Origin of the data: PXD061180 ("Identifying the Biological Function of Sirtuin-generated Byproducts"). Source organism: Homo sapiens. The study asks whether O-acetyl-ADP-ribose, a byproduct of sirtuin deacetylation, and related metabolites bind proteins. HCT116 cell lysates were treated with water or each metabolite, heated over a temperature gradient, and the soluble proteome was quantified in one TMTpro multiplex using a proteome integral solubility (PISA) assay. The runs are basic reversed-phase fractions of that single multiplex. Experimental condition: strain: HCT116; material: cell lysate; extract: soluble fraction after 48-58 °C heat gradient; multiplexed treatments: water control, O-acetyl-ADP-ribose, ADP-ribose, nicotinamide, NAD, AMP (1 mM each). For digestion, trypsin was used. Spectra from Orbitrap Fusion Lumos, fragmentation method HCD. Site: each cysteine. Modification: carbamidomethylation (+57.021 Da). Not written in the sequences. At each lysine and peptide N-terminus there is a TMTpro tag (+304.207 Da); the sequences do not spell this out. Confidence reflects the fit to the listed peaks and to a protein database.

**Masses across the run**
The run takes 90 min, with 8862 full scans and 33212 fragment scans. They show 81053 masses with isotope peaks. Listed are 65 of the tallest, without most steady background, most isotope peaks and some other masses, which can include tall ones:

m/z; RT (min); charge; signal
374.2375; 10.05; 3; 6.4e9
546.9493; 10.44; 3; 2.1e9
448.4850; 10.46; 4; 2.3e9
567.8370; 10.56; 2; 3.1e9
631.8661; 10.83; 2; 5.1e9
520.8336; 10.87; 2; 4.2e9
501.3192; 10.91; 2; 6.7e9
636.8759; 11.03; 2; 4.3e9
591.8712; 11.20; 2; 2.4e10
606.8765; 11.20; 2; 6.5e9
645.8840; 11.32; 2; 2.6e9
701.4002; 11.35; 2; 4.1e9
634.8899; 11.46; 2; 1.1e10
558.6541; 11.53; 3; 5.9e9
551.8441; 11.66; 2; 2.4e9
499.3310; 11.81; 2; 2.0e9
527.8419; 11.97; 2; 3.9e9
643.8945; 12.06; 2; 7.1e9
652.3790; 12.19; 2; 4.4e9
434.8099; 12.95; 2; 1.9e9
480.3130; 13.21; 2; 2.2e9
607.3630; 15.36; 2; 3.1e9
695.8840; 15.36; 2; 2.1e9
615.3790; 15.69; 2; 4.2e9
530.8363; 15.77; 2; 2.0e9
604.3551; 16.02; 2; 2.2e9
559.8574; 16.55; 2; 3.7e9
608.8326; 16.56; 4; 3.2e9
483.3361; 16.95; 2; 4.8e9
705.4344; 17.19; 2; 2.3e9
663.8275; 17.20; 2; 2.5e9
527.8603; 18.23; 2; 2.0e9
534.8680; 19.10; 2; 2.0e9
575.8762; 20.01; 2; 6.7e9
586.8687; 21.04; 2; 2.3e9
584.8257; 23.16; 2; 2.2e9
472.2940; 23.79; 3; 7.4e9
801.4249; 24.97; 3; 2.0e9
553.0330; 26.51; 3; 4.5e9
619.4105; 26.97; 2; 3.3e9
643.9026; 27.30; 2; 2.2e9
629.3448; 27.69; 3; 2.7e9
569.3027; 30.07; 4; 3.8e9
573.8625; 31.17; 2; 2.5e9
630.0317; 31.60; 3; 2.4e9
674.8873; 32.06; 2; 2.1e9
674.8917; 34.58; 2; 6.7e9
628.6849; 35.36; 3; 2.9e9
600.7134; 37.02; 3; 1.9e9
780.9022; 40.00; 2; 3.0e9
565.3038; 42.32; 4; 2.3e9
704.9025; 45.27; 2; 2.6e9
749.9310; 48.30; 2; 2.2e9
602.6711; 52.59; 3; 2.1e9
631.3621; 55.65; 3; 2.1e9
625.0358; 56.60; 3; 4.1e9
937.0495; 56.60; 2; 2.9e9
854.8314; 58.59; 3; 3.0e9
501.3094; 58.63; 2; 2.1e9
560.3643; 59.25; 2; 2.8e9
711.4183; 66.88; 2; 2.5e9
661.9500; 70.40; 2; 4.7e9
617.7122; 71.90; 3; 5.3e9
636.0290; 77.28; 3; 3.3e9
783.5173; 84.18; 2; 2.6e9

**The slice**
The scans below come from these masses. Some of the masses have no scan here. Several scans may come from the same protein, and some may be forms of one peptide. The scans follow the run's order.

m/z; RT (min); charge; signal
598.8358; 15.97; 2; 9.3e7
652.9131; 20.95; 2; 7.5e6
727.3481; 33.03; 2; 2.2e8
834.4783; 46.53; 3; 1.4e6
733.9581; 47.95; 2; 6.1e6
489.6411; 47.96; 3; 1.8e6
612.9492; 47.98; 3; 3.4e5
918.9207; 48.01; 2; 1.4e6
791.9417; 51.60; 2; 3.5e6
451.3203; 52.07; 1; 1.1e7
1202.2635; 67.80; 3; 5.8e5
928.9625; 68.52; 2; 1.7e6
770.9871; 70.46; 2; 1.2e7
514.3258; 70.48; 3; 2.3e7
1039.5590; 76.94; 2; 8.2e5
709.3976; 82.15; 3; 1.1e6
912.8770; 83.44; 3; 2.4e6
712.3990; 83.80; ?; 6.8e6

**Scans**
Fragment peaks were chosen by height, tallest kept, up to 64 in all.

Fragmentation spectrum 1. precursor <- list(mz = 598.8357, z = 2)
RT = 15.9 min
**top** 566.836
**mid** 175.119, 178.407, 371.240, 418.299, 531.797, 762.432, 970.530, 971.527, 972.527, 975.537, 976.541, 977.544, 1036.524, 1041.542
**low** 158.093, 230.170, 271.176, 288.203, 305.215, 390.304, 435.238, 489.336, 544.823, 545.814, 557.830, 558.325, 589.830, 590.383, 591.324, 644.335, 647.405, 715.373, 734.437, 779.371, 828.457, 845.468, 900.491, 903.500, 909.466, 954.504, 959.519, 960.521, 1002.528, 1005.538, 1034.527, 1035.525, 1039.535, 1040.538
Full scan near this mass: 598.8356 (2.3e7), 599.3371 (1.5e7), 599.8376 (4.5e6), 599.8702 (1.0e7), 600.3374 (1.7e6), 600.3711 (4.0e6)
Proposed peptide: LATGDM(+15.99)LR, confident, 99%
Source protein: Adenylate kinase 2, mitochondrial (AK2, P54819)
Marked peaks:
175.119: y1+ +R
288.203: y2+ +L
435.238: y3+ +M(+15.99)
779.371: y7+
418.299: b1+ +L
489.336: b2+ +A
590.383: b3+ +T
647.405: b4+ +G
762.432: b5+ +D
909.466: b6+ +M(+15.99)
158.093: y1-NH3+
271.176: y2-NH3+
371.240: y3-CH4SO+
644.335: y6-CH4SO+
715.373: y7-CH4SO+
845.468: b6-CH4SO+
390.304: a1+
734.437: a5+
566.836: parent-CH4SO++
589.830: parent-H2O++
305.215: tag ion

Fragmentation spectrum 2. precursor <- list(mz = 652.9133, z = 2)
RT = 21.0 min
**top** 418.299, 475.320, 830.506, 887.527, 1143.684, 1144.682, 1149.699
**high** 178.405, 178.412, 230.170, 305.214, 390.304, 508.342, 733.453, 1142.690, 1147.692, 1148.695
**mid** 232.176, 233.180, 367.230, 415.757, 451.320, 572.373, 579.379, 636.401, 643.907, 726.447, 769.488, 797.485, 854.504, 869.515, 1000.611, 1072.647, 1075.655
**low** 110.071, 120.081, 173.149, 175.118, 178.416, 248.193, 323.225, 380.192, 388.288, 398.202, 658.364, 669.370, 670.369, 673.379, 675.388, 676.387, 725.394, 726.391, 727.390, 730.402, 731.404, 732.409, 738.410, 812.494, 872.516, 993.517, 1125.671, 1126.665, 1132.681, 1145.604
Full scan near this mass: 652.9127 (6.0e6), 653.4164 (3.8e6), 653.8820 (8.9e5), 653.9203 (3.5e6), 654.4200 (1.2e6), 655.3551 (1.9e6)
Proposed peptide: LGPPGAGK, confident, 99%
Source protein: Adenylate kinase 2, mitochondrial (AK2, P54819)
Marked peaks:
451.320: y1+ +K
508.342: y2+ +G
579.379: y3+ +A
636.401: y4+ +G
733.453: y5+ +P
367.230: y5++
830.506: y6+ +P
415.757: y6++
887.527: y7+ +G
418.299: b1+ +L
475.320: b2+ +G
572.373: b3+ +P
726.447: b5+ +PG
797.485: b6+ +A
854.504: b7+ +G
390.304: a1+
769.488: a6+
643.907: parent-H2O++
380.192: int. PPGAG
305.214: tag ion

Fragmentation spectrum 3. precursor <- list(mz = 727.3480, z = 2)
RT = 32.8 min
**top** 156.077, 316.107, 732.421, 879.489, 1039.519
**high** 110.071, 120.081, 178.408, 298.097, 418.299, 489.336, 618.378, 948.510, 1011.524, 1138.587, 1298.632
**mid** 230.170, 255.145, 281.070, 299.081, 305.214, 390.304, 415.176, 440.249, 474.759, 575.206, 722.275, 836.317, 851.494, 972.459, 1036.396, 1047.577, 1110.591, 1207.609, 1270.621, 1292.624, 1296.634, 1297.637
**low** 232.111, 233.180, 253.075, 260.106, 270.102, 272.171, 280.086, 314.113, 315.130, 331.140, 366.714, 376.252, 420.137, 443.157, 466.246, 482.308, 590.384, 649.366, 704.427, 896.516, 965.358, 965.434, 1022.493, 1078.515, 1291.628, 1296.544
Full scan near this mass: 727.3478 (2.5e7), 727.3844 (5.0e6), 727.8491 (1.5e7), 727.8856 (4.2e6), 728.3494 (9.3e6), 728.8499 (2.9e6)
Proposed peptide: LAENFCVCH, confident, 99%
Source protein: Adenylate kinase 2, mitochondrial (AK2, P54819)
Marked peaks:
156.077: y1+ +H
316.107: y2+ +C
415.176: y3+ +V
575.206: y4+ +C
722.275: y5+ +F
836.317: y6+ +N
965.358: y7+ +E
1036.396: y8+ +A
418.299: b1+ +L
489.336: b2+ +A
618.378: b3+ +E
732.421: b4+ +N
879.489: b5+ +F
1039.519: b6+ +C
1138.587: b7+ +V
298.097: y2-H2O+
1022.493: b6-NH3+
390.304: a1+
590.384: a3+
704.427: a4+
851.494: a5+
1011.524: a6+
1110.591: a7+
232.111: int. CV-CO
260.106: int. CV
315.130: int. AEN
420.137: int. CVC
110.071: Imm-H
120.081: Imm-F
305.214: tag ion

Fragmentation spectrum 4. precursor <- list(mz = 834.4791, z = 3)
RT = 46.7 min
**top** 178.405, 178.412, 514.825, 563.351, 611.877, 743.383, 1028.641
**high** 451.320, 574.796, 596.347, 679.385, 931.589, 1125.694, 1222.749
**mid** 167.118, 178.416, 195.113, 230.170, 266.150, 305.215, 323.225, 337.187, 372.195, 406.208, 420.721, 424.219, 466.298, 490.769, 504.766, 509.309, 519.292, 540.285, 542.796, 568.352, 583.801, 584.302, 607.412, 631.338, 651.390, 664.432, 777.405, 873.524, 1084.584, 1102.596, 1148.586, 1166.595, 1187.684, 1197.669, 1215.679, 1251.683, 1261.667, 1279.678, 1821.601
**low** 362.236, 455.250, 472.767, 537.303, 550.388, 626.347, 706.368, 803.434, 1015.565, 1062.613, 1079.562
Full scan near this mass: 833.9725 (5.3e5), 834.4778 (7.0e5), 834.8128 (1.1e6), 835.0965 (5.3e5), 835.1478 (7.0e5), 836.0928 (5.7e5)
Proposed peptide: GPHM(+15.99)PPAASIPPPPGLGGVK, confident, 99%
Source protein: RING finger protein 214 (RNF214, Q8ND24)
Marked peaks:
451.320: y1+ +K
550.388: y2+ +V
607.412: y3+ +G
664.432: y4+ +G
931.589: y7+ +PGL
466.298: y7++
1028.641: y8+ +P
514.825: y8++
1125.694: y9+ +P
563.351: y9++
1222.749: y10+ +P
611.877: y10++
362.236: b1+ +G
596.347: b3+ +PH
743.383: b4+ +M(+15.99)
372.195: b4++
420.721: b5++ +P
504.766: b7++ +PA
1079.562: b8+ +A
540.285: b8++
1166.595: b9+ +S
583.801: b9++
1279.678: b10+ +I
679.385: b4-CH4SO+
1015.565: b8-CH4SO+
1102.596: b9-CH4SO+
1148.586: b9-H2O+
574.796: b9-H2O++
1215.679: b10-CH4SO+
1261.667: b10-H2O+
631.338: b10-H2O++
568.352: a3+
1251.683: a10+
167.118: int. PP-CO
195.113: int. PP
266.150: int. PPA
337.187: int. PPAA
424.219: int. PPAAS
519.292: int. PPPGLG
537.303: int. PPAASI
305.215: tag ion
584.302: b9++ iso1

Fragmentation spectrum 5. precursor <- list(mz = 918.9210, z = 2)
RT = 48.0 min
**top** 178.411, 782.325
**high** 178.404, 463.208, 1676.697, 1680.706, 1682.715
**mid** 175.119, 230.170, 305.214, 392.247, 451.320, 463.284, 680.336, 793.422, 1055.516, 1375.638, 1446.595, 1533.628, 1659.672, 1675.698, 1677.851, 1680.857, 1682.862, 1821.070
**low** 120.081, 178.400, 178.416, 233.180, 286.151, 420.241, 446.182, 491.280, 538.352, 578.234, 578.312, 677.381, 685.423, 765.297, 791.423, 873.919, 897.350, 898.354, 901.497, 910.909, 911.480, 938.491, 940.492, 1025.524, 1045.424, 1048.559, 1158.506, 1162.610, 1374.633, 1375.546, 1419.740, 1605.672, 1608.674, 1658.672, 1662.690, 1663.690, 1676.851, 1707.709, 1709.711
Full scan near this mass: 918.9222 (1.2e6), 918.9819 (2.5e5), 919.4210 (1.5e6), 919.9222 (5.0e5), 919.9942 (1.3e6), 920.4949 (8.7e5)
Proposed peptide: SAGCLFDGFDCQR, confident, 99%
Source protein: Neurogenic locus notch homolog protein 1 (NOTCH1, P46531)
Marked peaks:
175.119: y1+ +R
463.208: y3+ +CQ
578.234: y4+ +D
782.325: y6+ +GF
897.350: y7+ +D
392.247: b1+ +S
463.284: b2+ +A
680.336: b4+ +GC
793.422: b5+ +L
940.492: b6+ +F
1055.516: b7+ +D
1374.633: b10+ +GFD
286.151: y2-NH3+
446.182: y3-NH3+
765.297: y6-NH3+
120.081: Imm-F
305.214: tag ion

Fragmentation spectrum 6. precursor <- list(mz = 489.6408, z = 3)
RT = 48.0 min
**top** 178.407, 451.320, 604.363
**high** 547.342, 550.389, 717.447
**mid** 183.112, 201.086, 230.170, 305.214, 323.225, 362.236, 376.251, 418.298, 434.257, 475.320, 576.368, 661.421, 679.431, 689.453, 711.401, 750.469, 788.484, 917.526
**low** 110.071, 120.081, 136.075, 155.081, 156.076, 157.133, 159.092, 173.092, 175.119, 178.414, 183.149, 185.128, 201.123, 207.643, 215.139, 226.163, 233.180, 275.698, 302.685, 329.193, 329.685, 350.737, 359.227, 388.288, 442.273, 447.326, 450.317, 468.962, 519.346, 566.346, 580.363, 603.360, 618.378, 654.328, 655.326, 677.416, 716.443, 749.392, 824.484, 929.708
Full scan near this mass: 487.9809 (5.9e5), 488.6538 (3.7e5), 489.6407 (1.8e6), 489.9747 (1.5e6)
Proposed peptide: GLELAEVK, confident, 99%
Source protein: Uncharacterized protein KIAA1671 (KIAA1671, Q9BY89)
Marked peaks:
451.320: y1+ +K
226.163: y1++
550.389: y2+ +V
275.698: y2++
679.431: y3+ +E
750.469: y4+ +A
362.236: b1+ +G
475.320: b2+ +L
604.363: b3+ +E
717.447: b4+ +L
788.484: b5+ +A
917.526: b6+ +E
661.421: y3-H2O+
447.326: a2+
576.368: a3+
689.453: a4+
157.133: int. LA-CO
173.092: int. AE-CO
185.128: int. LA
201.086: int. AE
305.214: tag ion

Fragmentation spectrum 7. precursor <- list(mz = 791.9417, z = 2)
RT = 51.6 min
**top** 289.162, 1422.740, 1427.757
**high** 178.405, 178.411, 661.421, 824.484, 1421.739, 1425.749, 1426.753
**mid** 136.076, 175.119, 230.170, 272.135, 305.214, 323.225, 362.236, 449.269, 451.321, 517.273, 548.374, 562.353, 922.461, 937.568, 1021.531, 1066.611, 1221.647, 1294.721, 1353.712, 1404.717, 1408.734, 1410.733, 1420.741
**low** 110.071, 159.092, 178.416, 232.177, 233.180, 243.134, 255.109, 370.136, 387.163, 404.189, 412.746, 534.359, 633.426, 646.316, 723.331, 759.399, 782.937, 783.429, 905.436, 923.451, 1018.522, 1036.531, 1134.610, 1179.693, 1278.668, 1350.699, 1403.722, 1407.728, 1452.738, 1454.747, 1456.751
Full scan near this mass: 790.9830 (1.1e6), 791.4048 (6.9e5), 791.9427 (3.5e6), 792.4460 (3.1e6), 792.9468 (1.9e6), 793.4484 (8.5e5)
Proposed peptide: GSIVYLEIDNR, confident, 99%
Source protein: Neurogenic locus notch homolog protein 1 (NOTCH1, P46531)
Marked peaks:
175.119: y1+ +R
289.162: y2+ +N
404.189: y3+ +D
517.273: y4+ +I
646.316: y5+ +E
759.399: y6+ +L
922.461: y7+ +Y
1021.531: y8+ +V
1134.610: y9+ +I
1221.647: y10+ +S
362.236: b1+ +G
449.269: b2+ +S
562.353: b3+ +I
661.421: b4+ +V
824.484: b5+ +Y
937.568: b6+ +L
1066.611: b7+ +E
1179.693: b8+ +I
1294.721: b9+ +D
272.135: y2-NH3+
387.163: y3-NH3+
905.436: y7-NH3+
534.359: a3+
633.426: a4+
782.937: parent-H2O++
783.429: parent-NH3++
243.134: int. LE
136.076: Imm-Y
305.214: tag ion

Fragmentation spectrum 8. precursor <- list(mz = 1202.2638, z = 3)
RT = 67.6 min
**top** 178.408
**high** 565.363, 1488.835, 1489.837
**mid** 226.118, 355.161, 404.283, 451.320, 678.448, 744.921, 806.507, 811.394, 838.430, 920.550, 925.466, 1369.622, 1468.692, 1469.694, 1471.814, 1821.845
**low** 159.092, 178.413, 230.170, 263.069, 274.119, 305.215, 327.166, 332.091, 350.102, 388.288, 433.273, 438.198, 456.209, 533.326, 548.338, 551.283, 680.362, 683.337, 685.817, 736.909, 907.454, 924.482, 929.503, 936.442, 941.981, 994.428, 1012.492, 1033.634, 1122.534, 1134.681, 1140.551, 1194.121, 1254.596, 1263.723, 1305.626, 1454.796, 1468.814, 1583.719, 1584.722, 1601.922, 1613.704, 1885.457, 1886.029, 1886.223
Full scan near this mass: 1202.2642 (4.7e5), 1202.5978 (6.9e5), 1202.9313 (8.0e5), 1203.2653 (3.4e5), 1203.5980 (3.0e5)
Proposed peptide: VEM(+15.99)GTSSQNDVDM(+15.99)SWIPQETLNQINK, confident, 99%
Source protein: Translocon-associated protein subunit alpha (SSR1, P43307)
Marked peaks:
451.320: y1+ +K
565.363: y2+ +N
678.448: y3+ +I
806.507: y4+ +Q
920.550: y5+ +N
1033.634: y6+ +L
1134.681: y7+ +T
1263.723: y8+ +E
1488.835: y10+ +PQ
744.921: y10++
1601.922: y11+ +I
404.283: b1+ +V
533.326: b2+ +E
680.362: b3+ +M(+15.99)
838.430: b5+ +GT
925.466: b6+ +S
1012.492: b7+ +S
1140.551: b8+ +Q
1254.596: b9+ +N
1369.622: b10+ +D
1468.692: b11+ +V
1583.719: b12+ +D
548.338: y2-NH3+
1471.814: y10-NH3+
929.503: y13-NH3++
907.454: b6-H2O+
1122.534: b8-H2O+
1305.626: b10-CH4SO+
226.118: int. PQ
263.069: int. DM(+15.99)
274.119: int. SW
332.091: int. DM(+15.99)S-H2O
350.102: int. DM(+15.99)S
355.161: int. PQE
456.209: int. PQET
683.337: int. PQETLN
159.092: Imm-W
305.215: tag ion
1469.694: b11+ iso1
1489.837: y10+ iso1
1584.722: b12+ iso1

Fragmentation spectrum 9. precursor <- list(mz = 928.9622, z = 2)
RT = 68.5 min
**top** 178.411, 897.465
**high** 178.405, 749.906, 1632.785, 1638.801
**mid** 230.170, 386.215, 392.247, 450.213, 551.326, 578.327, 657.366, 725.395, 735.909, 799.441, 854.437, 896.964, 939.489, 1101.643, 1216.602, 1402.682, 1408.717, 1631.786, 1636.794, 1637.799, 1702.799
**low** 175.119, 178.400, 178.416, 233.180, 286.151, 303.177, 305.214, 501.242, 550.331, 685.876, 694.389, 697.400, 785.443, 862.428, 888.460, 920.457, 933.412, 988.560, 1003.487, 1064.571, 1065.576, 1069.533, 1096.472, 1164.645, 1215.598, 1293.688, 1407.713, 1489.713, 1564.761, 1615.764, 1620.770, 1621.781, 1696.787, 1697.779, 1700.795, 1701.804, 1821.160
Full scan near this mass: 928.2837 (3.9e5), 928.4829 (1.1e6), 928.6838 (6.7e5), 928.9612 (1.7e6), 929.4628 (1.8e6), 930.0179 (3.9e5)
Proposed peptide: SWFEPLVEDM(+15.99)QR, probable, 90%
Source protein: Apolipoprotein E (APOE, P02649)
Marked peaks:
175.119: y1+ +R
303.177: y2+ +Q
450.213: y3+ +M(+15.99)
1003.487: y8+
392.247: b1+ +S
578.327: b2+ +W
725.395: b3+ +F
854.437: b4+ +E
1064.571: b6+ +PL
1407.713: b9+ +VED
286.151: y2-NH3+
386.215: y3-CH4SO+
501.242: y4-CH4SO+
939.489: y8-CH4SO+
1215.598: y10-CH4SO+
550.331: a2+
697.400: a3+
896.964: parent-CH4SO++
920.457: parent-NH3++
305.214: tag ion
1065.576: b6+ iso1

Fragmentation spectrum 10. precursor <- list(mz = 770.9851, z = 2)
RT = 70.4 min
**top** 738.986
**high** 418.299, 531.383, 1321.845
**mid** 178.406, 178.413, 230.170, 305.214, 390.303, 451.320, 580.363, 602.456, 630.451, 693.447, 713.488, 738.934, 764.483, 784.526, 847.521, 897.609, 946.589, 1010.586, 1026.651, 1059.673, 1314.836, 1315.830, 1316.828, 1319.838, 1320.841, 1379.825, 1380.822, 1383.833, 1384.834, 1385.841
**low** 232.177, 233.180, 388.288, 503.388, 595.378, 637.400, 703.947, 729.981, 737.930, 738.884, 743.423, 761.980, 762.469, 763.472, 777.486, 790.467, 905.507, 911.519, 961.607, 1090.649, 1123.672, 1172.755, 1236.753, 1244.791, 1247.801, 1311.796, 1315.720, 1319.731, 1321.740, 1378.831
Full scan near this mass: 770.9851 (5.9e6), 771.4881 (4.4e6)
Proposed peptide: LIVM(+15.99)ALEK, probable, 95%
Source protein: NADP-dependent malic enzyme (ME1, P48163) (or a close relative)
Marked peaks:
451.320: y1+ +K
580.363: y2+ +E
693.447: y3+ +L
764.483: y4+ +A
911.519: y5+ +M(+15.99)
1010.586: y6+ +V
1123.672: y7+ +I
418.299: b1+ +L
531.383: b2+ +I
630.451: b3+ +V
777.486: b4+ +M(+15.99)
961.607: b6+ +AL
1090.649: b7+ +E
847.521: y5-CH4SO+
946.589: y6-CH4SO+
1059.673: y7-CH4SO+
713.488: b4-CH4SO+
784.526: b5-CH4SO+
897.609: b6-CH4SO+
1026.651: b7-CH4SO+
390.303: a1+
503.388: a2+
602.456: a3+
738.986: parent-CH4SO++
761.980: parent-H2O++
762.469: parent-NH3++
305.214: tag ion

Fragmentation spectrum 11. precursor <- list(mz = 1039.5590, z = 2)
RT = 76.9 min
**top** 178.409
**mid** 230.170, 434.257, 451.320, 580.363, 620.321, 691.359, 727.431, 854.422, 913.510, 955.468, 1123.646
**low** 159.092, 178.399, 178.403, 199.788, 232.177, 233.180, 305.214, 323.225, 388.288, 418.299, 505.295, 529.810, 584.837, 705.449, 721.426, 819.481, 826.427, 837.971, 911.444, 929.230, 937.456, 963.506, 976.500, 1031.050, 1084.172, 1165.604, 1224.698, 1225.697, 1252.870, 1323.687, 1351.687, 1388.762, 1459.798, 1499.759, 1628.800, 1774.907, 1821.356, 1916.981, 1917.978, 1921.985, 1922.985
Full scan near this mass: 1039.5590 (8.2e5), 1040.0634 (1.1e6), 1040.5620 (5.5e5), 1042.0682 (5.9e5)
Proposed peptide: EADAYTPLWFEK, confident, 99%
Source protein: Oxysterol-binding protein 2 (OSBP2, Q969R2)
Marked peaks:
451.320: y1+ +K
580.363: y2+ +E
727.431: y3+ +F
913.510: y4+ +W
1123.646: y6+ +PL
1224.698: y7+ +T
434.257: b1+ +E
505.295: b2+ +A
620.321: b3+ +D
691.359: b4+ +A
854.422: b5+ +Y
955.468: b6+ +T
1165.604: b8+ +PL
1351.687: b9+ +W
937.456: b6-H2O+
826.427: a5+
1323.687: a9+
1031.050: parent-NH3++
159.092: Imm-W
305.214: tag ion

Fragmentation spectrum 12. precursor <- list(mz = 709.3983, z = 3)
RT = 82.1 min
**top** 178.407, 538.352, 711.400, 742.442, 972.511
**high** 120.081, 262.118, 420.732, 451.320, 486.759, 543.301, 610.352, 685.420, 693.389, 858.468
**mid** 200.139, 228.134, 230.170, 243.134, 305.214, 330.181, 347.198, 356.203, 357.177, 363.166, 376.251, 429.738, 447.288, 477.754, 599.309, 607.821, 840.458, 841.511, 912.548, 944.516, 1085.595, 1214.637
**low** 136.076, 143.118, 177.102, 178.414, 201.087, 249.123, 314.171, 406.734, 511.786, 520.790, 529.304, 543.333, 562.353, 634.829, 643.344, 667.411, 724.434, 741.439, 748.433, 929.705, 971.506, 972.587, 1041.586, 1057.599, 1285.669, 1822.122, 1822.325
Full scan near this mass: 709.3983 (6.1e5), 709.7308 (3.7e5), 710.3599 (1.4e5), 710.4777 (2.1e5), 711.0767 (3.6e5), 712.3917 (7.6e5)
Proposed peptide: AAYTFNIEAVGFSK, confident, 99%
Source protein: DNA-directed RNA polymerase III subunit RPC7 (POLR3G, O15318)
Marked peaks:
451.320: y1+ +K
538.352: y2+ +S
685.420: y3+ +F
742.442: y4+ +G
841.511: y5+ +V
912.548: y6+ +A
1041.586: y7+ +E
840.458: y12++
376.251: b1+ +A
447.288: b2+ +A
610.352: b3+ +Y
711.400: b4+ +T
858.468: b5+ +F
972.511: b6+ +N
1085.595: b7+ +I
1214.637: b8+ +E
1285.669: b9+ +A
667.411: y3-H2O+
724.434: y4-H2O+
693.389: b4-H2O+
944.516: a6+
1057.599: a7+
200.139: int. NI-CO
201.087: int. EA
228.134: int. NI
243.134: int. IE
249.123: int. TF
262.118: int. FN
314.171: int. IEA
357.177: int. NIE
363.166: int. TFN
120.081: Imm-F
136.076: Imm-Y
305.214: tag ion

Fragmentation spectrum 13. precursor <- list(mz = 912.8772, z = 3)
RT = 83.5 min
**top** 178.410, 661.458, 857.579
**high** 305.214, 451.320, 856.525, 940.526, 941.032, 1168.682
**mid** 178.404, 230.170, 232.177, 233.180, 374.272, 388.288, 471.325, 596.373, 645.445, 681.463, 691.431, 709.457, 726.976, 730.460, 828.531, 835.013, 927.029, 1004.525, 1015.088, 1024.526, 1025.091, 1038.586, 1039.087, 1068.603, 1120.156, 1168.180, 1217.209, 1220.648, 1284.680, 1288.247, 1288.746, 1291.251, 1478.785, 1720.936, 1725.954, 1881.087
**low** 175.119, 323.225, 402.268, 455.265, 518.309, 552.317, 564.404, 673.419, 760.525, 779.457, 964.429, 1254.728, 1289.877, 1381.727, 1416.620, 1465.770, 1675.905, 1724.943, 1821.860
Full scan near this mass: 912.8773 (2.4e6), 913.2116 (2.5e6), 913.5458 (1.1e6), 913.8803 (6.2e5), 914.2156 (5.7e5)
Proposed peptide: PPPLFPDTDYKPVPLK, confident, 99%
Source protein: DNA-directed RNA polymerase III subunit RPC7 (POLR3G, O15318)
Marked peaks:
451.320: y1+ +K
564.404: y2+ +L
661.458: y3+ +P
760.525: y4+ +V
857.579: y5+ +P
1289.877: y6+ +K
645.445: y6++
726.976: y7++ +Y
835.013: y9++ +TD
1881.087: y11+ +PD
1168.180: y15++
402.268: b1+ +P
596.373: b3+ +PP
709.457: b4+ +L
856.525: b5+ +F
1068.603: b7+ +PD
1284.680: b9+ +TD
940.526: b11++ +YK
1038.586: b13++ +PV
374.272: a1+
471.325: a2+
681.463: a4+
828.531: a5+
455.265: int. PPLF
552.317: int. PPLFP
1024.526: int. PDTDYK
305.214: tag ion
941.032: b11++ iso1
1039.087: b13++ iso1

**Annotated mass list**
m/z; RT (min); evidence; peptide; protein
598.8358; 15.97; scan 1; LATGDM(+15.99)LR; AK2
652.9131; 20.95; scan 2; LGPPGAGK; AK2
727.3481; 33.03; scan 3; LAENFCVCH; AK2
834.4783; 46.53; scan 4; GPHM(+15.99)PPAASIPPPPGLGGVK; RNF214
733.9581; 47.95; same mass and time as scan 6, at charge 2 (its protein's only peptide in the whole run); GLELAEVK; KIAA1671 (rests on one peptide)
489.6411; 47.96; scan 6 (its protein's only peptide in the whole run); GLELAEVK; KIAA1671 (rests on one peptide)
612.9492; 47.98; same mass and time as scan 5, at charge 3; SAGCLFDGFDCQR; NOTCH1
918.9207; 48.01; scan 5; SAGCLFDGFDCQR; NOTCH1
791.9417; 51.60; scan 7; GSIVYLEIDNR; NOTCH1
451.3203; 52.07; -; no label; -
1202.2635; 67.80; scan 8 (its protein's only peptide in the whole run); VEM(+15.99)GTSSQNDVDM(+15.99)SWIPQETLNQINK; SSR1 (rests on one peptide)
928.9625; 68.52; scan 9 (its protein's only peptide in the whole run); SWFEPLVEDM(+15.99)QR; APOE (rests on one peptide)
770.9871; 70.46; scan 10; LIVM(+15.99)ALEK; ME1 (or a close relative)
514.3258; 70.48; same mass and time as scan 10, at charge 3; LIVM(+15.99)ALEK; ME1 (or a close relative)
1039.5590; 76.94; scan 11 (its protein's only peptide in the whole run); EADAYTPLWFEK; OSBP2 (rests on one peptide)
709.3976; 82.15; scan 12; AAYTFNIEAVGFSK; POLR3G
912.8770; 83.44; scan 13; PPPLFPDTDYKPVPLK; POLR3G
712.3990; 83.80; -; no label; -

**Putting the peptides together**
- Scans 1, 2 and 3: 3 peptides of Adenylate kinase 2, mitochondrial (AK2, P54819). These scans cover residues 21-28 and 35-51 of its 239 residues.
- Scans 5 and 7: 2 peptides of Neurogenic locus notch homolog protein 1 (NOTCH1, P46531). These scans cover residues 1511-1523 and 1673-1683 of its 2555 residues.
- Scans 12 and 13: 2 peptides of DNA-directed RNA polymerase III subunit RPC7 (POLR3G, O15318). These scans cover residues 10-23 and 34-49 of its 223 residues.